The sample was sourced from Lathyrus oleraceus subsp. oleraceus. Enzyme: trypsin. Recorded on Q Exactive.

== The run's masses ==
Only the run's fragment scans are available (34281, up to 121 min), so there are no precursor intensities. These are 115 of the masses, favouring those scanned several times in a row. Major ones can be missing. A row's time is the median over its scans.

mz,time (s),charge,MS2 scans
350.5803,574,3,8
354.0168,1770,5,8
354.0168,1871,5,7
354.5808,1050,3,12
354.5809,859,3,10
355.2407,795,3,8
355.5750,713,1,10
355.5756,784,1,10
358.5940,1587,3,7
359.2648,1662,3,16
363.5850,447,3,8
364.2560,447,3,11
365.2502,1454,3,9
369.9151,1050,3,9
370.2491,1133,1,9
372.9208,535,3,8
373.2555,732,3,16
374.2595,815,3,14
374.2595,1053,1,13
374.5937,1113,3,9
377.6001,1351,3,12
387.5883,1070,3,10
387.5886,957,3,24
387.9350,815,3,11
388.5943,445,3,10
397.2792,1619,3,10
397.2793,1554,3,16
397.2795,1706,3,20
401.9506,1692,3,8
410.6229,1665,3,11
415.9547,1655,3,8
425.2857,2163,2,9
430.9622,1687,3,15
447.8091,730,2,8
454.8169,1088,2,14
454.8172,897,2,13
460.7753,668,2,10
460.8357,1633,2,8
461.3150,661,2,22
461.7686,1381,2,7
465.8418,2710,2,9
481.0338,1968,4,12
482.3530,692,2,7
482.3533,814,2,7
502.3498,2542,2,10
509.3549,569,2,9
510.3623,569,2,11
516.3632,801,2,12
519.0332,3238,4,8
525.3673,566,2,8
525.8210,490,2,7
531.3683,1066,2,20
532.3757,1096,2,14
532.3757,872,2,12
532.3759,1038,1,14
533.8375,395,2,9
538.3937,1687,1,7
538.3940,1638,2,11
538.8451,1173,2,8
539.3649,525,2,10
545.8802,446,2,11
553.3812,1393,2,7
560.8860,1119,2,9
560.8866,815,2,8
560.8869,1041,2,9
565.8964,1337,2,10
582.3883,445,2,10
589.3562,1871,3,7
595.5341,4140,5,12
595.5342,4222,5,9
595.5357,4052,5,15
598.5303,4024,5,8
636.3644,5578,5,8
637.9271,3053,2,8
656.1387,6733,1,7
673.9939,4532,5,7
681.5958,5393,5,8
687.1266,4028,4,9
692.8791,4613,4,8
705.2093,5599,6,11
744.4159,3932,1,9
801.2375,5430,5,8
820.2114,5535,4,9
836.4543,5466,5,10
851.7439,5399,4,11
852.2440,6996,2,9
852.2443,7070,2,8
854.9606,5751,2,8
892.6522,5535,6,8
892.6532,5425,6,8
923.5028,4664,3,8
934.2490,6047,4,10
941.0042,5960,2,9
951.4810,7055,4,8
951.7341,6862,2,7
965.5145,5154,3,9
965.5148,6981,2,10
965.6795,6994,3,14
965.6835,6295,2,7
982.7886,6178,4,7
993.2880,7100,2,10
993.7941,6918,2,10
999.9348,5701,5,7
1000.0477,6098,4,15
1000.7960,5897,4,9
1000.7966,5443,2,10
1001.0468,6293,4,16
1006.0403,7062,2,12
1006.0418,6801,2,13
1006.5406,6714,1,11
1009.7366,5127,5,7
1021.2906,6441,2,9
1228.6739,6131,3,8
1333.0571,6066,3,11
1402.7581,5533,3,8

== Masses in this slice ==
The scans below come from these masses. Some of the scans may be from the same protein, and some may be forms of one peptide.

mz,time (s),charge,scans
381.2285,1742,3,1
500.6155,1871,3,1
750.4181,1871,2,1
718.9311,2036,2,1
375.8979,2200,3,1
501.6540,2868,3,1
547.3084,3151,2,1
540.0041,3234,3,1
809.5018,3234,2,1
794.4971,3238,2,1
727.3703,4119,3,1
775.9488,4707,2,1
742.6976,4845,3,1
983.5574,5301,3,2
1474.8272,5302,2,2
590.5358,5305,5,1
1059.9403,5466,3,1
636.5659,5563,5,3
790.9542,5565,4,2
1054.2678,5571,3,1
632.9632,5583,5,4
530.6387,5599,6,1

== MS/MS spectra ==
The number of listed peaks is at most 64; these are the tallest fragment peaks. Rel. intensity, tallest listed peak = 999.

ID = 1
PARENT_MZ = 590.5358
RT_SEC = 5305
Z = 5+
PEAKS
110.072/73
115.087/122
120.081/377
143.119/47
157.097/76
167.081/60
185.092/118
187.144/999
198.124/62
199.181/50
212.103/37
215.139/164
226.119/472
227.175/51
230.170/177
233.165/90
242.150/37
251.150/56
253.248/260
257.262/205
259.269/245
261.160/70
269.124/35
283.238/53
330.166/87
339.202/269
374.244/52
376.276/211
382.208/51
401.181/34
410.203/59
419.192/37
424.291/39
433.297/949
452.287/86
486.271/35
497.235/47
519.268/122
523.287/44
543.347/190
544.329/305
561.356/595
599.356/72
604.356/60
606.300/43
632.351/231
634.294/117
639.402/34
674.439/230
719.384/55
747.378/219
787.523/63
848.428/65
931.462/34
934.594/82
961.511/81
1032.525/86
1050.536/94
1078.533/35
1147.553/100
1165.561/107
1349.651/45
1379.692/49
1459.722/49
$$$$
Candidates, best first:
  TIDPNGLHLPSFSPSPQLIFIIQGK(+229.16) (90%)
Explained peaks: 110.07 [imm. H]; 120.08 [imm. F]; 157.10 [internal-PS-CO]; 167.08 [internal-PS-H2O]; 185.09 [internal-PS]; 187.14 [a2]; 198.12 [internal-PQ-CO]; 199.18 [internal-LI-CO]; 212.10 [internal-PN]; 215.14 [b2]; 226.12 [internal-PQ]; 227.18 [internal-LI]; 230.17 [intact tag]; 233.17 [internal-IF-CO]; 242.15 [internal-QL]; 251.15 [internal-LH]; 261.16 [internal-IF]; 269.12 [internal-PNG]; 330.17 [b3]; 339.20 [internal-PQL]; 374.24 [internal-LIF]; 376.28 [y1]; 382.21 [internal-PNGL]; 410.20 [internal-PSPQ]; 419.19 [internal-PSFS]; 433.30 [y2]; 452.29 [internal-PQLI]; 519.27 [internal-PNGLH]; 523.29 [internal-PSPQL]; 543.35 [y3-H2O]; 544.33 [y3-NH3]; 561.36 [y3]; 599.36 [internal-PQLIF]; 632.35 [internal-PNGLHL]; 674.44 [y4]; 787.52 [y5]; 848.43 [b8]; 934.59 [y6]; 961.51 [b9]; 1379.69 [b13]; 1459.72 [b14-NH3]

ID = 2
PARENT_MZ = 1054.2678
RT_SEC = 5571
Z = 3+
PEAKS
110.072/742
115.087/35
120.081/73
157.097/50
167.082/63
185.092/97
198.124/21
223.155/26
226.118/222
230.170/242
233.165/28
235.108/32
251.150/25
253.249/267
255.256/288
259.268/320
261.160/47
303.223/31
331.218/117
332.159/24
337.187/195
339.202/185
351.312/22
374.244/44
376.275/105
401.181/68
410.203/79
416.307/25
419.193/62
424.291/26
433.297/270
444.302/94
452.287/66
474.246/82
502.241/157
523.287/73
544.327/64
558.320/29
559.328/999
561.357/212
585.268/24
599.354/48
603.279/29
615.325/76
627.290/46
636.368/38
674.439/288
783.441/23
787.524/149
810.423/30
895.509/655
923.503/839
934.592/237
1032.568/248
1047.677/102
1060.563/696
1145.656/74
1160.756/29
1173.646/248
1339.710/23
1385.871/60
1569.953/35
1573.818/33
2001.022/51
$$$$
Against scan 1, the neutral mass is about 212.14 Da heavier. The peaks in common include scan 1's y1, y2, y3, y4, y5 and y6. Moved by the same mass: that scan's b8 to 1060.56, b9 to 1173.65.
Candidates, best first:
  (+229.16)-TIDPN(-17.03)GLHLPSFSPSPQLIFIIQGK(+229.16) (70%)
  none of these (30%)
Explained peaks: 110.07 [imm. H]; 120.08 [imm. F]; 157.10 [internal-PS-CO]; 167.08 [internal-PS-H2O]; 185.09 [internal-PS]; 198.12 [internal-PQ-CO]; 223.16 [internal-LH-CO]; 226.12 [internal-PQ]; 230.17 [intact tag]; 233.17 [internal-IF-CO]; 235.11 [internal-SF]; 251.15 [internal-LH]; 261.16 [internal-IF]; 303.22 [a1]; 331.22 [b1]; 332.16 [internal-PSF]; 339.20 [internal-PQL]; 374.24 [internal-LIF]; 376.28 [y1]; 410.20 [internal-PSPQ]; 416.31 [a2]; 419.19 [internal-PSFS]; 433.30 [y2]; 444.30 [b2]; 452.29 [internal-PQLI]; 502.24 [internal-PN(-17.03)GLH]; 523.29 [internal-PSPQL]; 544.33 [y3-NH3]; 559.33 [b3]; 561.36 [y3]; 599.35 [internal-PQLIF]; 603.28 [internal-PSFSPS]; 615.33 [internal-PN(-17.03)GLHL]; 636.37 [internal-PSPQLI]; 674.44 [y4]; 787.52 [y5]; 810.42 [b6]; 895.51 [a7]; 923.50 [b7]; 934.59 [y6]; 1032.57 [a8]; 1047.68 [y7]; 1060.56 [b8]; 1145.66 [a9]; 1160.76 [y8]; 1173.65 [b9]; 1339.71 [b11-H2O]; 1385.87 [y10]; 1569.95 [y12]; 1573.82 [b13-H2O]; 2001.02 [b17]

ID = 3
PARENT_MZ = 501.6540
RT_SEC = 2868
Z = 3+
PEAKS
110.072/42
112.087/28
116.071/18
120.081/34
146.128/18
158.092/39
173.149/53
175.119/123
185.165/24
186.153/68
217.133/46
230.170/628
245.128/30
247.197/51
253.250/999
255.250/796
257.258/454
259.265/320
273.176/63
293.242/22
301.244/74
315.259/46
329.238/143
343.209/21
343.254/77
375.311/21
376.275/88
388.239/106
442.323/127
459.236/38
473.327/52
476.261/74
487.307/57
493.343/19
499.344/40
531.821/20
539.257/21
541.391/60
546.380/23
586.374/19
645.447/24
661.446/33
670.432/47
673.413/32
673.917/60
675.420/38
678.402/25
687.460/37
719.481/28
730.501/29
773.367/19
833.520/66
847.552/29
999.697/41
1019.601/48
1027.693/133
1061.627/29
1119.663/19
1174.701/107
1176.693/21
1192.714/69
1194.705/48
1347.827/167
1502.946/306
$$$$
Candidates, best first:
  (+229.16)-VIVEK(+229.16)PFGR (99%)
Explained peaks: 112.09 [imm. R-NH3]; 120.08 [imm. F]; 158.09 [y1-NH3]; 175.12 [y1]; 230.17 [intact tag]; 301.24 [a1]; 329.24 [b1]; 442.32 [b2]; 459.24 [y4-NH3]; 476.26 [y4]; 541.39 [b3]; 670.43 [b4]; 833.52 [y5]; 999.70 [a5]; 1027.69 [b5]; 1061.63 [y7]; 1502.95 [p]

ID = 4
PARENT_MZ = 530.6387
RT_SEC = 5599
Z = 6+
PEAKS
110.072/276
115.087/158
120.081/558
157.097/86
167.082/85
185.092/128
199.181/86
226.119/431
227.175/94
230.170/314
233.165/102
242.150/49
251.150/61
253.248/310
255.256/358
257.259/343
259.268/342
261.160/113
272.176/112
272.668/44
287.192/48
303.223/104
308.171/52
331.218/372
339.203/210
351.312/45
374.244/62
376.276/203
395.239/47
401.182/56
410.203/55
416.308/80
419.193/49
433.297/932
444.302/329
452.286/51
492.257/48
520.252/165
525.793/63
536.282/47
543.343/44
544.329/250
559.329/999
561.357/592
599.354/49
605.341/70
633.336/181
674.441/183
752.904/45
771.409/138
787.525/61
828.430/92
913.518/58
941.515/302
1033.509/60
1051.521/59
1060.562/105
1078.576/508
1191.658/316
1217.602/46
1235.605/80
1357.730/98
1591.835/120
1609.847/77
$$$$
Relative to scan 1, the neutral mass is about 230.15 Da heavier. Recurring here: scan 1's y1, y2, y3, y4 and y5. Shifted by that mass: scan 1's b8 to 1078.58, b9 to 1191.66, b13 to 1609.85.
Candidates, best first:
  (+229.16)-TIDPN(+0.98)GLHLPSFSPSPQLIFIIQGK(+229.16) (98%)
Explained peaks: 110.07 [imm. H]; 120.08 [imm. F]; 157.10 [internal-PS-CO]; 167.08 [internal-PS-H2O]; 185.09 [internal-PS]; 199.18 [internal-LI-CO]; 226.12 [internal-PQ]; 227.18 [internal-LI]; 230.17 [intact tag]; 233.17 [internal-IF-CO]; 242.15 [internal-QL]; 251.15 [internal-LH]; 261.16 [internal-IF]; 272.67 [y3-NH3++]; 303.22 [a1]; 308.17 [internal-GLH]; 331.22 [b1]; 339.20 [internal-PQL]; 374.24 [internal-LIF]; 376.28 [y1]; 410.20 [internal-PSPQ]; 416.31 [a2]; 419.19 [internal-PSFS]; 433.30 [y2]; 444.30 [b2]; 452.29 [internal-PQLI]; 520.25 [internal-PN(+0.98)GLH]; 543.34 [y3-H2O]; 544.33 [y3-NH3]; 559.33 [b3]; 561.36 [y3]; 599.35 [internal-PQLIF]; 633.34 [internal-PN(+0.98)GLHL]; 674.44 [y4]; 752.90 [b12-H2O++]; 771.41 [b5]; 787.53 [y5]; 828.43 [b6]; 913.52 [a7]; 941.52 [b7]; 1060.56 [b8-H2O]; 1078.58 [b8]; 1191.66 [b9]; 1357.73 [b11-H2O]; 1591.84 [b13-H2O]; 1609.85 [b13]

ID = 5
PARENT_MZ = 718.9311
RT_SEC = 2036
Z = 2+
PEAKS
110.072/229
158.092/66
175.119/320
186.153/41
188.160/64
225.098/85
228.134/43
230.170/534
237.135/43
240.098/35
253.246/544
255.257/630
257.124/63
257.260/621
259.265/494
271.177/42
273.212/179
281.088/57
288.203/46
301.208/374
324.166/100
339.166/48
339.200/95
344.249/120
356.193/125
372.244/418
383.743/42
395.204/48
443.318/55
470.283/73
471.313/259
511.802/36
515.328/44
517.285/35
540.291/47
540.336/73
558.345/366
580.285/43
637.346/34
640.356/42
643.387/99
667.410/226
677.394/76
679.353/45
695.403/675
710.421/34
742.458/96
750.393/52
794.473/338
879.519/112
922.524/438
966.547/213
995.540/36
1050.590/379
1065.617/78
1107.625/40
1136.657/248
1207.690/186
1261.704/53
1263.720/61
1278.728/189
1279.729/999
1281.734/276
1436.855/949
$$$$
Candidates, best first:
  (+229.16)-AAVSHVQQVLR (99%)
Explained peaks: 110.07 [imm. H]; 158.09 [y1-NH3]; 175.12 [y1]; 225.10 [internal-SH]; 228.13 [internal-VQ]; 230.17 [intact tag]; 237.14 [internal-HV]; 257.12 [internal-QQ]; 271.18 [y2-NH3]; 273.21 [a1]; 288.20 [y2]; 301.21 [b1]; 324.17 [internal-VSH]; 339.20 [b5-H2O++]; 344.25 [a2]; 356.19 [internal-VQQ]; 372.24 [b2]; 395.20 [internal-AVSH]; 443.32 [a3]; 471.31 [b3]; 515.33 [y4]; 517.29 [b8-NH3++]; 540.34 [b4-H2O]; 558.35 [b4]; 643.39 [y5]; 667.41 [a5]; 677.39 [b5-H2O]; 695.40 [b5]; 710.42 [p-NH3++]; 742.46 [y6]; 794.47 [b6]; 879.52 [y7]; 922.52 [b7]; 966.55 [y8]; 1050.59 [b8]; 1065.62 [y9]; 1136.66 [y10]; 1436.86 [p]

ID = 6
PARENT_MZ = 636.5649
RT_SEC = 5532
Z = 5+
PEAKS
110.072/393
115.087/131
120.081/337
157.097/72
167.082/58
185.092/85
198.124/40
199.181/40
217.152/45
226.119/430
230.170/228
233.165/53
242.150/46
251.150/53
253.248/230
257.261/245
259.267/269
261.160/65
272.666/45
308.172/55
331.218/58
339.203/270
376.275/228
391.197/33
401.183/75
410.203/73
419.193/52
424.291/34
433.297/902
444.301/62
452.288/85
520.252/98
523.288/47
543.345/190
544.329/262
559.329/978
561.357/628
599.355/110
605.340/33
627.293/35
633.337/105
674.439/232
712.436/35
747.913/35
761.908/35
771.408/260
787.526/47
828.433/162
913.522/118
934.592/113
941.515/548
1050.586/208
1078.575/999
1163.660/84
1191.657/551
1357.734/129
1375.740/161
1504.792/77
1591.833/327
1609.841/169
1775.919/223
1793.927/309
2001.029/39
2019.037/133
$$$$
Same neutral mass as scan 4, in a different charge state. Shared peaks include that scan's b8, b9, b13, y1, y2, y3, y4 and y5.
Candidates, best first:
  (+229.16)-TIDPN(+0.98)GLHLPSFSPSPQLIFIIQGK(+229.16) (98%)
Explained peaks: 110.07 [imm. H]; 120.08 [imm. F]; 157.10 [internal-PS-CO]; 167.08 [internal-PS-H2O]; 185.09 [internal-PS]; 198.12 [internal-PQ-CO]; 217.15 [y2++]; 226.12 [internal-PQ]; 230.17 [intact tag]; 233.17 [internal-IF-CO]; 242.15 [internal-QL]; 251.15 [internal-LH]; 261.16 [internal-IF]; 272.67 [y3-NH3++]; 308.17 [internal-GLH]; 331.22 [b1]; 339.20 [internal-PQL]; 376.28 [y1]; 410.20 [internal-PSPQ]; 419.19 [internal-PSFS]; 433.30 [y2]; 444.30 [b2]; 452.29 [internal-PQLI]; 520.25 [internal-PN(+0.98)GLH]; 523.29 [internal-PSPQL]; 543.35 [y3-H2O]; 544.33 [y3-NH3]; 559.33 [b3]; 561.36 [y3]; 599.36 [internal-PQLIF]; 633.34 [internal-PN(+0.98)GLHL]; 674.44 [y4]; 712.44 [internal-PQLIFI]; 761.91 [b12++]; 771.41 [b5]; 787.53 [y5]; 828.43 [b6]; 913.52 [a7]; 934.59 [y6]; 941.52 [b7]; 1078.58 [b8]; 1163.66 [a9]; 1191.66 [b9]; 1357.73 [b11-H2O]; 1375.74 [b11]; 1504.79 [b12-H2O]; 1591.83 [b13-H2O]; 1609.84 [b13]; 1775.92 [b15-H2O]; 1793.93 [b15]; 2001.03 [b17-H2O]; 2019.04 [b17]

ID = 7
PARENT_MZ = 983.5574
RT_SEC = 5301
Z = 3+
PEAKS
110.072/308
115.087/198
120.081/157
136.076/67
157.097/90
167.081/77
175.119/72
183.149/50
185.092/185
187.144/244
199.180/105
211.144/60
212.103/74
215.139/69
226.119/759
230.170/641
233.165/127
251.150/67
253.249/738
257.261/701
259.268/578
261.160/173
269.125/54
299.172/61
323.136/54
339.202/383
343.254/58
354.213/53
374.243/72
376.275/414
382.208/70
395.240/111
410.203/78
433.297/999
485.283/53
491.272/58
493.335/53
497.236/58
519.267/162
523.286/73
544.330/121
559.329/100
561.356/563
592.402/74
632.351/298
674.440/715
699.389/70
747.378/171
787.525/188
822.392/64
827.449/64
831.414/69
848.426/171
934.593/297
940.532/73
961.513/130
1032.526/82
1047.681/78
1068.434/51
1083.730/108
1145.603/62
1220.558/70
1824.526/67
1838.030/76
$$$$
Same neutral mass as scan 1, in a different charge state and at about the same time. The peaks in common include scan 1's b8, b9, y1, y2, y3, y4, y5 and y6.
Candidates, best first:
  TIDPNGLHLPSFSPSPQLIFIIQGK(+229.16) (90%)
Explained peaks: 110.07 [imm. H]; 120.08 [imm. F]; 187.14 [a2]; 215.14 [b2]; 230.17 [intact tag]; 269.13 [internal-PNG]; 299.17 [internal-IQG]; 339.20 [internal-PQL]; 374.24 [internal-LIF]; 376.28 [y1]; 382.21 [internal-PNGL]; 410.20 [internal-PSPQ]; 433.30 [y2]; 519.27 [internal-PNGLH]; 523.29 [internal-PSPQL]; 544.33 [y3-NH3]; 561.36 [y3]; 632.35 [internal-PNGLHL]; 674.44 [y4]; 787.53 [y5]; 848.43 [b8]; 934.59 [y6]; 961.51 [b9]; 1047.68 [y7]; 1145.60 [b11]

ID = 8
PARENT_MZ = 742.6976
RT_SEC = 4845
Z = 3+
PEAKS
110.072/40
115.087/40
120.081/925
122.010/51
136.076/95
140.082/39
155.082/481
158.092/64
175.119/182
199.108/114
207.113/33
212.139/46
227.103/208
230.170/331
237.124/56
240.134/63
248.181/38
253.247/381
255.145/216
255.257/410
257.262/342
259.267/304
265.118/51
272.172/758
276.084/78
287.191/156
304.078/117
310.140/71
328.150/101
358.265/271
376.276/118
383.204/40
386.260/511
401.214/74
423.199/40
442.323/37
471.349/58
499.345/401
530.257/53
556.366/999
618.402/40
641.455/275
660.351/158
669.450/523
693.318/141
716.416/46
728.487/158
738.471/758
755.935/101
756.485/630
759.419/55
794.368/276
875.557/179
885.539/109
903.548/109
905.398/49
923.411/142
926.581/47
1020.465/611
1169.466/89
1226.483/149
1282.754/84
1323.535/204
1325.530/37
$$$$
Candidates, best first:
  [+229.1629]-GVLGLSFPGC[+45.9877]PETYEEPR (90%)
Explained peaks: 120.08 [imm. F]; 136.08 [imm. Y]; 155.08 [internal-PG]; 158.09 [y1-NH3]; 175.12 [y1]; 199.11 [internal-PE-CO]; 227.10 [internal-PE]; 230.17 [intact tag]; 237.12 [internal-TY-CO]; 255.15 [y2-NH3]; 265.12 [internal-TY]; 272.17 [y2]; 287.19 [b1]; 304.08 [internal-PGC[+45.9877]]; 310.14 [internal-PET-H2O]; 328.15 [internal-PET]; 358.27 [a2]; 383.20 [y3-H2O]; 386.26 [b2]; 401.21 [y3]; 471.35 [a3]; 499.35 [b3]; 530.26 [y4]; 556.37 [b4]; 641.46 [a5]; 669.45 [b5]; 693.32 [y5]; 728.49 [a6]; 738.47 [b6-H2O]; 756.49 [b6]; 794.37 [y6]; 875.56 [a7]; 885.54 [b7-H2O]; 903.55 [b7]; 905.40 [y7-H2O]; 923.41 [y7]; 1020.47 [y8]; 1169.47 [y9]; 1226.48 [y10]; 1323.54 [y11]

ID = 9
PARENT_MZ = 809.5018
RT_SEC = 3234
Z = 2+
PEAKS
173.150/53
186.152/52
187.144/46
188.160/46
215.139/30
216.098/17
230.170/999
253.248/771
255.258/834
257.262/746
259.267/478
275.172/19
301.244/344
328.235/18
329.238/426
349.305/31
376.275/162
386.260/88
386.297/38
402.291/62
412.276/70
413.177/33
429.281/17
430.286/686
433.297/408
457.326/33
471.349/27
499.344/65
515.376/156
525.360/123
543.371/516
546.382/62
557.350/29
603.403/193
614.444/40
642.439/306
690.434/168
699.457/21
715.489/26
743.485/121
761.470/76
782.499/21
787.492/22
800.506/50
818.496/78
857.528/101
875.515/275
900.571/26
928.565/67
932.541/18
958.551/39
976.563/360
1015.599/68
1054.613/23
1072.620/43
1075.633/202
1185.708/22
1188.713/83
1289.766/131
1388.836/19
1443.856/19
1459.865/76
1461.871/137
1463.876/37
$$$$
Candidates, best first:
  (+229.16)-VTIVTGGASGIGK(+229.16) (99%)
Explained peaks: 187.14 [internal-TI-CO]; 215.14 [internal-TI]; 216.10 [internal-TGG]; 230.17 [intact tag]; 301.24 [a1]; 329.24 [b1]; 376.28 [y1]; 402.29 [a2]; 412.28 [b2-H2O]; 430.29 [b2]; 433.30 [y2]; 515.38 [a3]; 525.36 [b3-H2O]; 543.37 [b3]; 546.38 [y3]; 603.40 [y4]; 614.44 [a4]; 642.44 [b4]; 690.43 [y5]; 715.49 [a5]; 743.49 [b5]; 761.47 [y6]; 782.50 [b6-H2O]; 800.51 [b6]; 818.50 [y7]; 857.53 [b7]; 875.52 [y8]; 900.57 [a8]; 928.57 [b8]; 958.55 [y9-H2O]; 976.56 [y9]; 1015.60 [b9]; 1054.61 [b10-H2O]; 1072.62 [b10]; 1075.63 [y10]; 1185.71 [b11]; 1188.71 [y11]; 1289.77 [y12]

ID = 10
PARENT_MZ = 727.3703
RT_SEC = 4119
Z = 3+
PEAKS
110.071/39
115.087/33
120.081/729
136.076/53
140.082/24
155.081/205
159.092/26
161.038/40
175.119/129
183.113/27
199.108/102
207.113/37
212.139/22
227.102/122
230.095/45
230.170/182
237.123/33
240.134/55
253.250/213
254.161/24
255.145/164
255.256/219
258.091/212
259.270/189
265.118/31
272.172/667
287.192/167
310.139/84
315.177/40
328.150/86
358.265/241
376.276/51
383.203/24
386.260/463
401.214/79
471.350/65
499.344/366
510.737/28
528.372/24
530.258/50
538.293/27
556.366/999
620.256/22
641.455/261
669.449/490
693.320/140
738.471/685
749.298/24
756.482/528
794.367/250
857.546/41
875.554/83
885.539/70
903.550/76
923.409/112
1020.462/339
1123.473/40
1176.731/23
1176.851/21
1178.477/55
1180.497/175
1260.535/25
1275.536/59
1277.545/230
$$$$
Against scan 8, the neutral mass is about 45.98 Da lighter. Shared peaks include that scan's y1, y2, y3, y4, y5, y6, y7 and y8. Moved by the same mass: scan 8's y9 to 1123.47, y10 to 1180.50, y11 to 1277.55.
Candidates, best first:
  [+229.1629]-GVLGLSFPGCPETYEEPR (90%)
Explained peaks: 120.08 [imm. F]; 136.08 [imm. Y]; 155.08 [internal-PG]; 161.04 [internal-GC]; 175.12 [y1]; 199.11 [internal-PE-CO]; 227.10 [internal-PE]; 230.17 [intact tag]; 237.12 [internal-TY-CO]; 254.16 [y2-H2O]; 255.15 [y2-NH3]; 258.09 [internal-PGC]; 265.12 [internal-TY]; 272.17 [y2]; 287.19 [b1]; 310.14 [internal-PET-H2O]; 328.15 [internal-PET]; 358.27 [a2]; 383.20 [y3-H2O]; 386.26 [b2]; 401.21 [y3]; 471.35 [a3]; 499.34 [b3]; 510.74 [y8++]; 528.37 [a4]; 530.26 [y4]; 556.37 [b4]; 620.26 [internal-PETYE]; 641.46 [a5]; 669.45 [b5]; 693.32 [y5]; 738.47 [b6-H2O]; 749.30 [internal-PETYEE]; 756.48 [b6]; 794.37 [y6]; 875.55 [a7]; 885.54 [b7-H2O]; 903.55 [b7]; 923.41 [y7]; 1020.46 [y8]; 1123.47 [y9]; 1180.50 [y10]; 1277.55 [y11]

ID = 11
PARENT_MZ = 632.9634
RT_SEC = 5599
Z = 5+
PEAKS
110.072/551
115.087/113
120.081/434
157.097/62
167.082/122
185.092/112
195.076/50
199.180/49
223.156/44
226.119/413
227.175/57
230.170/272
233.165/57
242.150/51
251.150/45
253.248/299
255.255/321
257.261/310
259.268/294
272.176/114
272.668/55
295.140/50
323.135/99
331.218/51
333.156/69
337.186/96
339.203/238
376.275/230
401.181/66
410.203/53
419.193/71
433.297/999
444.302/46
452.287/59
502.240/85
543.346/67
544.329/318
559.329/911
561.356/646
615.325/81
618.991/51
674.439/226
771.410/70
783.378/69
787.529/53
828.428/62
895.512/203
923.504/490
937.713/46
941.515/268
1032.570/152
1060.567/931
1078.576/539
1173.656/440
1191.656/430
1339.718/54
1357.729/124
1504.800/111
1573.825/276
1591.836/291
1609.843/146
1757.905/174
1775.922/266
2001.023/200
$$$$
Against scan 7, this peptide measures about 212.13 Da heavier. Recurring here: that scan's y1, y2, y3, y4 and y5. Shifted by that mass: scan 7's b8 to 1060.57, b9 to 1173.66, b11 to 1357.73.
Candidates, best first:
  (+229.16)-TIDPN(-17.03)GLHLPSFSPSPQLIFIIQGK(+229.16) (70%)
  none of these (30%)
Explained peaks: 110.07 [imm. H]; 120.08 [imm. F]; 157.10 [internal-PS-CO]; 167.08 [internal-PN(-17.03)-CO]; 185.09 [internal-PS]; 195.08 [internal-PN(-17.03)]; 199.18 [internal-LI-CO]; 223.16 [internal-LH-CO]; 226.12 [internal-PQ]; 227.18 [internal-LI]; 230.17 [intact tag]; 242.15 [internal-QL]; 251.15 [internal-LH]; 272.67 [y3-NH3++]; 331.22 [b1]; 339.20 [internal-PQL]; 376.28 [y1]; 410.20 [internal-PSPQ]; 419.19 [internal-PSFS]; 433.30 [y2]; 444.30 [b2]; 452.29 [internal-PQLI]; 502.24 [internal-PN(-17.03)GLH]; 543.35 [y3-H2O]; 544.33 [y3-NH3]; 559.33 [b3]; 561.36 [y3]; 615.33 [internal-PN(-17.03)GLHL]; 674.44 [y4]; 787.53 [y5]; 895.51 [a7]; 923.50 [b7]; 1032.57 [a8]; 1060.57 [b8]; 1173.66 [b9]; 1339.72 [b11-H2O]; 1357.73 [b11]; 1504.80 [b12]; 1573.83 [b13-H2O]; 1591.84 [b13]; 1757.91 [b15-H2O]; 1775.92 [b15]; 2001.02 [b17]

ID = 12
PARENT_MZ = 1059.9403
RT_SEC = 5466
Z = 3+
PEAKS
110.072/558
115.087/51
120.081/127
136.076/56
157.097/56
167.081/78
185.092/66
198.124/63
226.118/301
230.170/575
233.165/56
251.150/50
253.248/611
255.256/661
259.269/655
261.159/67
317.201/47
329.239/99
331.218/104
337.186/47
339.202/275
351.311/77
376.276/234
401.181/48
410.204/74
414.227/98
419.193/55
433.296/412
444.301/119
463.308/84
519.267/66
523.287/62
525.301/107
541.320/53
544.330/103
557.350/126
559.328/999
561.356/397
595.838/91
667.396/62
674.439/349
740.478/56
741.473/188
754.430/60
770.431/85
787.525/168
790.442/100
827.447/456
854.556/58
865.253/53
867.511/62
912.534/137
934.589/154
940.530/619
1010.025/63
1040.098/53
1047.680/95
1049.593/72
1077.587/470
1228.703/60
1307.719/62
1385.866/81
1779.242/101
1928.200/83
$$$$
Relative to scan 7, this peptide measures about 229.15 Da heavier. Shared peaks include that scan's y1, y2, y3, y4, y5, y6 and y7. Shifted by that mass: that scan's b8 to 1077.59.
Candidates, best first:
  (+229.16)-TIDPNGLHLPSFSPSPQLIFIIQGK(+229.16) (99%)
Explained peaks: 110.07 [imm. H]; 120.08 [imm. F]; 157.10 [internal-PS-CO]; 167.08 [internal-PS-H2O]; 185.09 [internal-PS]; 198.12 [internal-PQ-CO]; 226.12 [internal-PQ]; 230.17 [intact tag]; 233.17 [internal-IF-CO]; 251.15 [internal-LH]; 261.16 [internal-IF]; 331.22 [b1]; 339.20 [internal-PQL]; 376.28 [y1]; 410.20 [internal-PSPQ]; 419.19 [internal-PSFS]; 433.30 [y2]; 444.30 [b2]; 519.27 [internal-PNGLH]; 523.29 [internal-PSPQL]; 541.32 [b3-H2O]; 544.33 [y3-NH3]; 559.33 [b3]; 561.36 [y3]; 595.84 [b9++]; 674.44 [y4]; 770.43 [b5]; 787.53 [y5]; 827.45 [b6]; 912.53 [a7]; 934.59 [y6]; 940.53 [b7]; 1047.68 [y7]; 1049.59 [a8]; 1077.59 [b8]; 1385.87 [y10]

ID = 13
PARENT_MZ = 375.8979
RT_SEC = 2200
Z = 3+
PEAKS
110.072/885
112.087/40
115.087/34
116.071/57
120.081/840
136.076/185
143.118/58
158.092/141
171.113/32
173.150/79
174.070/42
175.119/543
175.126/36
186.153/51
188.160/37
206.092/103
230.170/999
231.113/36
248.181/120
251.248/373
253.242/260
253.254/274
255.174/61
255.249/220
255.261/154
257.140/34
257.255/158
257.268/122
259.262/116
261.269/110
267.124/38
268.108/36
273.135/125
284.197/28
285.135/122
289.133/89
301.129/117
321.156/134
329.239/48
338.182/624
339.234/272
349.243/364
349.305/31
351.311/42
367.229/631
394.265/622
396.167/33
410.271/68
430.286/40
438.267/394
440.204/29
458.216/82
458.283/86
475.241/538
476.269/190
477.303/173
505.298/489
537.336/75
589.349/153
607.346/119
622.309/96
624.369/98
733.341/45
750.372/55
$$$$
Candidates, best first:
  (+229.16)-HAVLGLMR (70%)
  (+229.16)-HAVIGLMR (30%)
I/L variants: identical fragment masses.
Explained peaks for the leading candidate: 110.07 [imm. H]; 112.09 [imm. R-NH3]; 158.09 [y1-NH3]; 175.12 [y1]; 230.17 [intact tag]; 284.20 [internal-AVL]; 289.13 [y2-NH3]; 339.23 [a1]; 367.23 [b1]; 410.27 [a2]; 438.27 [b2]; 476.27 [y4]; 537.34 [b3]; 589.35 [y5]

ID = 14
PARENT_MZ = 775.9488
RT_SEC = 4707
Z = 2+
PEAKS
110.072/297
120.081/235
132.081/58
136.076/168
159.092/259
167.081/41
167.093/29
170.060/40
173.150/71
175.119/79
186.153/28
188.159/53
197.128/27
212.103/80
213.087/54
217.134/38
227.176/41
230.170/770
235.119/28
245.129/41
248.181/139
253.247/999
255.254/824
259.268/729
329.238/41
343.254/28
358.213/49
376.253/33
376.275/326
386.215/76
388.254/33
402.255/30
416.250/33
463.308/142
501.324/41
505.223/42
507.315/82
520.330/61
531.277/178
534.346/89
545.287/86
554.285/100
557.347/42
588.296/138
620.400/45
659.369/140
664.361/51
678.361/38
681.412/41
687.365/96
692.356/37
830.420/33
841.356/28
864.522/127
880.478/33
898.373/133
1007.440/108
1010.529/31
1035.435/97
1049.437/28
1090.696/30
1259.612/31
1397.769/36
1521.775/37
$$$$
Candidates, best first:
  (+229.16)-WDGVPFLMK(+229.16) (90%)
Explained peaks: 120.08 [imm. F]; 159.09 [imm. W]; 230.17 [intact tag]; 376.28 [y1]; 388.25 [a1]; 416.25 [b1]; 507.32 [y2]; 531.28 [b2]; 588.30 [b3]; 620.40 [y3]; 659.37 [a4]; 687.37 [b4]; 864.52 [y5]

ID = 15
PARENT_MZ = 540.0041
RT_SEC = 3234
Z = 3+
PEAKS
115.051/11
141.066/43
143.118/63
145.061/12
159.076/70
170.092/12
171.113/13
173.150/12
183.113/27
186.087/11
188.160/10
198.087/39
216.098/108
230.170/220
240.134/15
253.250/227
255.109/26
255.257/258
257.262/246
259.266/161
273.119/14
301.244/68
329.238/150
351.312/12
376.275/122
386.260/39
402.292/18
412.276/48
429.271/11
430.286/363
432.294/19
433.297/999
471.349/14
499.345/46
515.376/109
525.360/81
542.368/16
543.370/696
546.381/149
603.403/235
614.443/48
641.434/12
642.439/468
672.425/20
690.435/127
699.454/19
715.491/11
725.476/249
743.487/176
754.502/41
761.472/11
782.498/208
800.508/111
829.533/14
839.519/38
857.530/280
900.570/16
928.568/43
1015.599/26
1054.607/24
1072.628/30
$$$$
The same neutral mass as scan 9, at another charge and at about the same time. Shared peaks include scan 9's b9, b10, y1, y2, y3, y4, y5 and y6.
Candidates, best first:
  (+229.16)-VTIVTGGASGIGK(+229.16) (99%)
Explained peaks: 115.05 [internal-GG]; 141.07 [internal-TG-H2O]; 143.12 [internal-GI-CO]; 145.06 [internal-SG]; 159.08 [internal-TG]; 171.11 [internal-GI]; 186.09 [internal-GGA]; 198.09 [internal-TGG-H2O]; 216.10 [internal-TGG]; 230.17 [intact tag]; 273.12 [internal-GGAS]; 301.24 [a1]; 329.24 [b1]; 376.28 [y1]; 402.29 [a2]; 412.28 [b2-H2O]; 430.29 [b2]; 433.30 [y2]; 515.38 [a3]; 525.36 [b3-H2O]; 543.37 [b3]; 546.38 [y3]; 603.40 [y4]; 614.44 [a4]; 642.44 [b4]; 672.43 [y5-H2O]; 690.44 [y5]; 715.49 [a5]; 725.48 [b5-H2O]; 743.49 [b5]; 761.47 [y6]; 782.50 [b6-H2O]; 800.51 [b6]; 829.53 [a7]; 839.52 [b7-H2O]; 857.53 [b7]; 900.57 [a8]; 928.57 [b8]; 1015.60 [b9]; 1054.61 [b10-H2O]; 1072.63 [b10]

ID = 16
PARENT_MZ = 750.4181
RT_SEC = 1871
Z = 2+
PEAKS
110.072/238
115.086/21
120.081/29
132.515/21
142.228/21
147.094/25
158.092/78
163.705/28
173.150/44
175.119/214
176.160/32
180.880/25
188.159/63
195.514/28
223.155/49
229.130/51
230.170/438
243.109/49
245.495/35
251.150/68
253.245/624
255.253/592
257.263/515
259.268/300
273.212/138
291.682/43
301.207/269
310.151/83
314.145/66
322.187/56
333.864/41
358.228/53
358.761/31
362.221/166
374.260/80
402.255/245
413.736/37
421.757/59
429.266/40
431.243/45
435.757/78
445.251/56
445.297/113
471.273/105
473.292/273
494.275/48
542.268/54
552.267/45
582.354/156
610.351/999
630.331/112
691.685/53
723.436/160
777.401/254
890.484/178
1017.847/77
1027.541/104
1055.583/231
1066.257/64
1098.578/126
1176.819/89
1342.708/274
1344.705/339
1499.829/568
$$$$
Candidates, best first:
  (+229.16)-ATAHLFANQAAR (99%)
Explained peaks: 110.07 [imm. H]; 120.08 [imm. F]; 158.09 [y1-NH3]; 175.12 [y1]; 223.16 [internal-HL-CO]; 229.13 [y2-NH3]; 230.17 [intact tag]; 243.11 [internal-NQ]; 251.15 [internal-HL]; 273.21 [a1]; 301.21 [b1]; 310.15 [internal-TAH]; 314.15 [internal-ANQ]; 322.19 [internal-AHL]; 374.26 [a2]; 402.26 [b2]; 435.76 [b6++]; 445.25 [y4]; 445.30 [a3]; 471.27 [b7++]; 473.29 [b3]; 542.27 [y5-NH3]; 582.35 [a4]; 610.35 [b4]; 630.33 [y6]; 723.44 [b5]; 777.40 [y7]; 890.48 [y8]; 1027.54 [y9]; 1055.58 [b8]; 1098.58 [y10]; 1499.83 [p]

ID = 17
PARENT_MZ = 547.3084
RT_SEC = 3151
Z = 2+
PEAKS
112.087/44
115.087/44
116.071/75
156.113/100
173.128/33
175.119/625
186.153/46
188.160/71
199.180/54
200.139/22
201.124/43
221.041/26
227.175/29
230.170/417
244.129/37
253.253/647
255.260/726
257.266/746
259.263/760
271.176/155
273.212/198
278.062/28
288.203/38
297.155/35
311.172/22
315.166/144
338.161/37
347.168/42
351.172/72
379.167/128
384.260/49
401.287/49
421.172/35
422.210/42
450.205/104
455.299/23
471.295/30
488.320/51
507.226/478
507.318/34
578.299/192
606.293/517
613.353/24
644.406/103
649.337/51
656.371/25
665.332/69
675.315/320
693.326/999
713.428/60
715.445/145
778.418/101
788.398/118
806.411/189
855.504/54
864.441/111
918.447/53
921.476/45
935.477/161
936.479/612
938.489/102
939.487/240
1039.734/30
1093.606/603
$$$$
Candidates, best first:
  [+229.1629]-C[+45.9877]AGVSLIR (90%)
Explained peaks: 112.09 [imm. R-NH3]; 175.12 [y1]; 230.17 [intact tag]; 244.13 [internal-GVS]; 271.18 [y2-NH3]; 288.20 [y2]; 315.17 [internal-AGVS]; 351.17 [a1]; 379.17 [b1]; 384.26 [y3-NH3]; 401.29 [y3]; 422.21 [a2]; 450.21 [b2]; 471.30 [y4-NH3]; 488.32 [y4]; 507.23 [b3]; 578.30 [a4]; 606.29 [b4]; 644.41 [y6]; 665.33 [a5]; 675.32 [b5-H2O]; 693.33 [b5]; 715.45 [y7]; 778.42 [a6]; 788.40 [b6-H2O]; 806.41 [b6]; 1093.61 [p]

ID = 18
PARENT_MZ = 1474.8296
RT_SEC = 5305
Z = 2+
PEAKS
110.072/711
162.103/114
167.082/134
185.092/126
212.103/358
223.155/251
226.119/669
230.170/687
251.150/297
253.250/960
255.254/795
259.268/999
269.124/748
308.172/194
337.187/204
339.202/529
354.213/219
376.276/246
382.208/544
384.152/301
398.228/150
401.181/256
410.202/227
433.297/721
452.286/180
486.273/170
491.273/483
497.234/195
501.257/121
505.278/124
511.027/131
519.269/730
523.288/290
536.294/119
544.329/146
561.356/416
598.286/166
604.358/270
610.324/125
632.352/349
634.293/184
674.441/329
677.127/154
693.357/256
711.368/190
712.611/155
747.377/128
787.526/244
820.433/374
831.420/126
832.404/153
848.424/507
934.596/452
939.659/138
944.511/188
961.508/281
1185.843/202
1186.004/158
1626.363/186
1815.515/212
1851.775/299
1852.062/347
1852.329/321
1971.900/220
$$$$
The same neutral mass as scan 1, in a different charge state and at about the same time. Shared peaks include that scan's b8, b9, y1, y2, y3, y4, y5 and y6.
Candidates, best first:
  TIDPNGLHLPSFSPSPQLIFIIQGK(+229.16) (90%)
Explained peaks: 110.07 [imm. H]; 230.17 [intact tag]; 269.12 [internal-PNG]; 308.17 [internal-GLH]; 339.20 [internal-PQL]; 376.28 [y1]; 382.21 [internal-PNGL]; 384.15 [internal-DPNG]; 410.20 [internal-PSPQ]; 433.30 [y2]; 452.29 [internal-PQLI]; 519.27 [internal-PNGLH]; 523.29 [internal-PSPQL]; 544.33 [y3-NH3]; 561.36 [y3]; 598.29 [b6]; 632.35 [internal-PNGLHL]; 674.44 [y4]; 693.36 [b7-H2O]; 711.37 [b7]; 787.53 [y5]; 820.43 [a8]; 848.42 [b8]; 934.60 [y6]; 961.51 [b9]

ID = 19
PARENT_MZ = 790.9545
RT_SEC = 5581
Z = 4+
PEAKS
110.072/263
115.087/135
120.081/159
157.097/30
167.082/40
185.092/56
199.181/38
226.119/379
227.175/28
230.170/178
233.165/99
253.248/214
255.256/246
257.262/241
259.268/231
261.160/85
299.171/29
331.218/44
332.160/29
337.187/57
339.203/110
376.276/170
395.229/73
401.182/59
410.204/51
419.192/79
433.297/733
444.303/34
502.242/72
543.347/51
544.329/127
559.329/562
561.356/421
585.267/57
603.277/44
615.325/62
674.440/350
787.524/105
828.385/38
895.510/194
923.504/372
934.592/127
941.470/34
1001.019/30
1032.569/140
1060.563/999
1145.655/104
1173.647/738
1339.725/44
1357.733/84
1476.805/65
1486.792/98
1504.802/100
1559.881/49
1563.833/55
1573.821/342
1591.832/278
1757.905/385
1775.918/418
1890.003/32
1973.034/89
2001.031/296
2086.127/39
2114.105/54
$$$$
Relative to scan 12, this peptide measures about 17.01 Da lighter. The peaks in common include that scan's b2, b3, y1, y2, y3, y4, y5 and y6. Shifted by that mass: scan 12's b7 to 923.50, b8 to 1060.56.
Candidates, best first:
  (+229.16)-TIDPN(-17.03)GLHLPSFSPSPQLIFIIQGK(+229.16) (70%)
  none of these (30%)
Explained peaks: 110.07 [imm. H]; 120.08 [imm. F]; 157.10 [internal-PS-CO]; 167.08 [internal-PS-H2O]; 185.09 [internal-PS]; 199.18 [internal-LI-CO]; 226.12 [internal-PQ]; 227.18 [internal-LI]; 230.17 [intact tag]; 233.17 [internal-IF-CO]; 261.16 [internal-IF]; 299.17 [internal-IQG]; 331.22 [b1]; 332.16 [internal-PSF]; 339.20 [internal-PQL]; 376.28 [y1]; 410.20 [internal-PSPQ]; 419.19 [internal-PSFS]; 433.30 [y2]; 444.30 [b2]; 502.24 [internal-PN(-17.03)GLH]; 543.35 [y3-H2O]; 544.33 [y3-NH3]; 559.33 [b3]; 561.36 [y3]; 603.28 [internal-PSFSPS]; 615.33 [internal-PN(-17.03)GLHL]; 674.44 [y4]; 787.52 [y5]; 895.51 [a7]; 923.50 [b7]; 934.59 [y6]; 1001.02 [b17++]; 1032.57 [a8]; 1060.56 [b8]; 1145.66 [a9]; 1173.65 [b9]; 1339.73 [b11-H2O]; 1357.73 [b11]; 1476.81 [a12]; 1486.79 [b12-H2O]; 1504.80 [b12]; 1563.83 [a13]; 1573.82 [b13-H2O]; 1591.83 [b13]; 1757.91 [b15-H2O]; 1775.92 [b15]; 1973.03 [a17]; 2001.03 [b17]; 2086.13 [a18]; 2114.11 [b18]

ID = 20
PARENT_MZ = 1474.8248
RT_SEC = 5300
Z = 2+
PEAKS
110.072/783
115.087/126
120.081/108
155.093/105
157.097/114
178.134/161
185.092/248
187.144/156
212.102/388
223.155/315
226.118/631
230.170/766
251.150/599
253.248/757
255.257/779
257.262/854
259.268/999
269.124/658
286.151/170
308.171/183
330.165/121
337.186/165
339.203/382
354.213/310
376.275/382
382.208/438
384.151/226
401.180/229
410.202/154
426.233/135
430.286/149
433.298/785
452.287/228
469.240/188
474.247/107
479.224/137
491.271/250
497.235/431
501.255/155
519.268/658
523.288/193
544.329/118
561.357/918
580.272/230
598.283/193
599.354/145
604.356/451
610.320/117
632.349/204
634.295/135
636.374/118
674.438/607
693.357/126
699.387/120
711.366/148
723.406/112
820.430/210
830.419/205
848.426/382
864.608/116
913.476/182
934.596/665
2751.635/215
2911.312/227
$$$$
Same neutral mass as scan 1, at another charge and at about the same time. Recurring here: that scan's b3, b8, y1, y2, y3, y4 and y6.
Candidates, best first:
  TIDPNGLHLPSFSPSPQLIFIIQGK(+229.16) (90%)
Explained peaks: 110.07 [imm. H]; 120.08 [imm. F]; 187.14 [a2]; 230.17 [intact tag]; 269.12 [internal-PNG]; 308.17 [internal-GLH]; 330.17 [b3]; 339.20 [internal-PQL]; 376.28 [y1]; 382.21 [internal-PNGL]; 384.15 [internal-DPNG]; 410.20 [internal-PSPQ]; 426.23 [internal-SPQL]; 433.30 [y2]; 452.29 [internal-PQLI]; 519.27 [internal-PNGLH]; 523.29 [internal-PSPQL]; 544.33 [y3-NH3]; 561.36 [y3]; 580.27 [b6-H2O]; 598.28 [b6]; 599.35 [internal-PQLIF]; 632.35 [internal-PNGLHL]; 636.37 [internal-PSPQLI]; 674.44 [y4]; 693.36 [b7-H2O]; 711.37 [b7]; 820.43 [a8]; 830.42 [b8-H2O]; 848.43 [b8]; 934.60 [y6]

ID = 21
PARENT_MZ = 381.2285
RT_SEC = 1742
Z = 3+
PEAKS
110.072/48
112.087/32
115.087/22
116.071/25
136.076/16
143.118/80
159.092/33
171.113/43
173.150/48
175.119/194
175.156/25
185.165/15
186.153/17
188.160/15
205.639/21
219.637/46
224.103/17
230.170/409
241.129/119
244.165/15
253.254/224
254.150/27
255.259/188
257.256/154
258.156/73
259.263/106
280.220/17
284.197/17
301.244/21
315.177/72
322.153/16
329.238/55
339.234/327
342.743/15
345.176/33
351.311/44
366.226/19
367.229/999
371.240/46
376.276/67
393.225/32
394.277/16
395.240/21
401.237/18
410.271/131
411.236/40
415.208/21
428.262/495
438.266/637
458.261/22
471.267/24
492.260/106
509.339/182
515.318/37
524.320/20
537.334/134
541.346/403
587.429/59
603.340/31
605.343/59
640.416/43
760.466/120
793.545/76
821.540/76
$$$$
Candidates, best first:
  (+229.16)-HAVLGLM(+15.99)R (70%)
  (+229.16)-HAVIGLM(+15.99)R (30%)
I/L variants: identical fragment masses.
Explained peaks for the leading candidate: 110.07 [imm. H]; 112.09 [imm. R-NH3]; 143.12 [internal-AV-CO]; 171.11 [internal-AV]; 175.12 [y1]; 219.64 [b2++]; 230.17 [intact tag]; 258.16 [y2-CH4SO]; 284.20 [internal-AVL]; 322.15 [y2]; 339.23 [a1]; 367.23 [b1]; 371.24 [y3-CH4SO]; 410.27 [a2]; 428.26 [y4-CH4SO]; 438.27 [b2]; 492.26 [y4]; 509.34 [a3]; 537.33 [b3]; 541.35 [y5-CH4SO]; 605.34 [y5]; 640.42 [y6-CH4SO]

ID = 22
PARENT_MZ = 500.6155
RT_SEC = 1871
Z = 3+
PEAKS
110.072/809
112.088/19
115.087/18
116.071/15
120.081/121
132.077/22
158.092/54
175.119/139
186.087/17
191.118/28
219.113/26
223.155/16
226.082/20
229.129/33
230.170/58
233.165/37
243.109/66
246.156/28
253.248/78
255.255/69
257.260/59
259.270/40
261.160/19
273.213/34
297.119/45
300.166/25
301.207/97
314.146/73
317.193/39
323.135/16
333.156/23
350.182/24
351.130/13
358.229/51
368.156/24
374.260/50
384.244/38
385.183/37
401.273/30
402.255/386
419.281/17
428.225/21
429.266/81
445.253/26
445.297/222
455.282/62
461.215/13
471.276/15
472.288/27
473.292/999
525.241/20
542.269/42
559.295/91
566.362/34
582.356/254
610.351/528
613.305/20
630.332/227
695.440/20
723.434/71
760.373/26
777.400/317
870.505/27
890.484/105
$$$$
Same neutral mass as scan 16, at another charge and at about the same time. The peaks in common include scan 16's b4, b5, b7++, y1, y4, y6, y7 and y8.
Candidates, best first:
  (+229.16)-ATAHLFANQAAR (99%)
Explained peaks: 110.07 [imm. H]; 112.09 [imm. R-NH3]; 120.08 [imm. F]; 158.09 [y1-NH3]; 175.12 [y1]; 186.09 [internal-AN]; 191.12 [internal-FA-CO]; 219.11 [internal-FA]; 229.13 [y2-NH3]; 230.17 [intact tag]; 233.17 [internal-LF-CO]; 243.11 [internal-NQ]; 246.16 [y2]; 261.16 [internal-LF]; 273.21 [a1]; 300.17 [y3-NH3]; 301.21 [b1]; 314.15 [internal-ANQ]; 317.19 [y3]; 333.16 [internal-FAN]; 374.26 [a2]; 384.24 [b2-H2O]; 385.18 [internal-ANQA]; 402.26 [b2]; 428.23 [y4-NH3]; 445.25 [y4]; 445.30 [a3]; 455.28 [b3-H2O]; 461.22 [internal-FANQ]; 471.28 [b7++]; 473.29 [b3]; 542.27 [y5-NH3]; 559.30 [y5]; 582.36 [a4]; 610.35 [b4]; 613.31 [y6-NH3]; 630.33 [y6]; 695.44 [a5]; 723.43 [b5]; 760.37 [y7-NH3]; 777.40 [y7]; 870.51 [b6]; 890.48 [y8]

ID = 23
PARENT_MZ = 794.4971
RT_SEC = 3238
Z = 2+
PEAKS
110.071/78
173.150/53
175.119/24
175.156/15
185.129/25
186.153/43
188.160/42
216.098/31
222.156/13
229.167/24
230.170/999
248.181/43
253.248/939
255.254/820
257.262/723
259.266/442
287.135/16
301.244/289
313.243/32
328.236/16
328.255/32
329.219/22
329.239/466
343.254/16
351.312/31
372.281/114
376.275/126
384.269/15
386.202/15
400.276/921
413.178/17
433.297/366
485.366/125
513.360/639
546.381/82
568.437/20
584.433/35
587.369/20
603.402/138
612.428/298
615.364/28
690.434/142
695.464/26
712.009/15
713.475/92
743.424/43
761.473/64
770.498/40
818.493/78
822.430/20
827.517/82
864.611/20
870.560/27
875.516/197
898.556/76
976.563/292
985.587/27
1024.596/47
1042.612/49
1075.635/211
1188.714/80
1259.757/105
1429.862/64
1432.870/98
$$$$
Candidates, best first:
  (+229.16)-VAIVTGGASGIGK(+229.16) (99%)
Explained peaks: 185.13 [internal-AI]; 216.10 [internal-TGG]; 230.17 [intact tag]; 287.14 [internal-TGGA]; 301.24 [a1]; 329.24 [b1]; 372.28 [a2]; 376.28 [y1]; 400.28 [b2]; 433.30 [y2]; 485.37 [a3]; 513.36 [b3]; 546.38 [y3]; 584.43 [a4]; 603.40 [y4]; 612.43 [b4]; 690.43 [y5]; 695.46 [b5-H2O]; 713.48 [b5]; 761.47 [y6]; 770.50 [b6]; 818.49 [y7]; 827.52 [b7]; 870.56 [a8]; 875.52 [y8]; 898.56 [b8]; 976.56 [y9]; 985.59 [b9]; 1024.60 [b10-H2O]; 1042.61 [b10]; 1075.64 [y10]; 1188.71 [y11]; 1259.76 [y12]

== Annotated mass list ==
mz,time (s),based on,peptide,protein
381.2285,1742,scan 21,(+229.16)-HAVLGLM(+15.99)R (I or L uncertain),Short-chain alcohol dehydrogenase (A0A9D5BH61)
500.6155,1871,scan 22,(+229.16)-ATAHLFANQAAR,a variant or close relative of Short-chain alcohol dehydrogenase (A0A9D5BH61)
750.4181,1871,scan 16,(+229.16)-ATAHLFANQAAR,a variant or close relative of Short-chain alcohol dehydrogenase (A0A9D5BH61)
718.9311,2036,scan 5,(+229.16)-AAVSHVQQVLR,a variant or close relative of LEGJ
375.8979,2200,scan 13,(+229.16)-HAVLGLMR (I or L uncertain),Short-chain alcohol dehydrogenase (A0A9D5BH61)
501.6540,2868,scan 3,(+229.16)-VIVEK(+229.16)PFGR,Glucose-6-phosphate 1-dehydrogenase (A0A9D4Y6P6)
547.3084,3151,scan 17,[+229.1629]-C[+45.9877]AGVSLIR,LEGJ
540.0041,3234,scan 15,(+229.16)-VTIVTGGASGIGK(+229.16),Short-chain alcohol dehydrogenase (A0A9D5BH61)
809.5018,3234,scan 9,(+229.16)-VTIVTGGASGIGK(+229.16),Short-chain alcohol dehydrogenase (A0A9D5BH61)
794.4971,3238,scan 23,(+229.16)-VAIVTGGASGIGK(+229.16),a variant or close relative of Short-chain alcohol dehydrogenase (A0A9D5BH61)
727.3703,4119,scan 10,[+229.1629]-GVLGLSFPGCPETYEEPR,LEGJ
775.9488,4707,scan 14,(+229.16)-WDGVPFLMK(+229.16),Glucose-6-phosphate 1-dehydrogenase (A0A9D4Y6P6)
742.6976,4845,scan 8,[+229.1629]-GVLGLSFPGC[+45.9877]PETYEEPR,LEGJ
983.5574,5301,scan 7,TIDPNGLHLPSFSPSPQLIFIIQGK(+229.16),LEGJ
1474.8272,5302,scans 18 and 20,TIDPNGLHLPSFSPSPQLIFIIQGK(+229.16),LEGJ
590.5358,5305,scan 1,TIDPNGLHLPSFSPSPQLIFIIQGK(+229.16),LEGJ
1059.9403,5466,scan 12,(+229.16)-TIDPNGLHLPSFSPSPQLIFIIQGK(+229.16),LEGJ
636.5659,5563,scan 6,(+229.16)-TIDPN(+0.98)GLHLPSFSPSPQLIFIIQGK(+229.16),LEGJ
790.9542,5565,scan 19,(+229.16)-TIDPN(-17.03)GLHLPSFSPSPQLIFIIQGK(+229.16) (uncertain),"LEGJ, if the peptide is right"
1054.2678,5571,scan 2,(+229.16)-TIDPN(-17.03)GLHLPSFSPSPQLIFIIQGK(+229.16) (uncertain),"LEGJ, if the peptide is right"
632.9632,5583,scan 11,(+229.16)-TIDPN(-17.03)GLHLPSFSPSPQLIFIIQGK(+229.16) (uncertain),"LEGJ, if the peptide is right"
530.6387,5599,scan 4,(+229.16)-TIDPN(+0.98)GLHLPSFSPSPQLIFIIQGK(+229.16),LEGJ

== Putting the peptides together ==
- Scans 1, 4, 5, 6, 7, 8, 10, 12, 17, 18 and 20: 4 peptides of Legumin J (LEGJ, P05692) or of its close relatives. Scans 2, 11 and 19 may belong here too.
- Scans 3 and 14: 2 peptides of Glucose-6-phosphate 1-dehydrogenase (KIW84_035667, A0A9D4Y6P6). These scans cover residues 236-244 and 417-425 of its 585 residues.
- Scans 9, 13, 15, 16, 21, 22 and 23: 4 peptides of Short-chain alcohol dehydrogenase (KIW84_012208, A0A9D5BH61) or of its close relatives.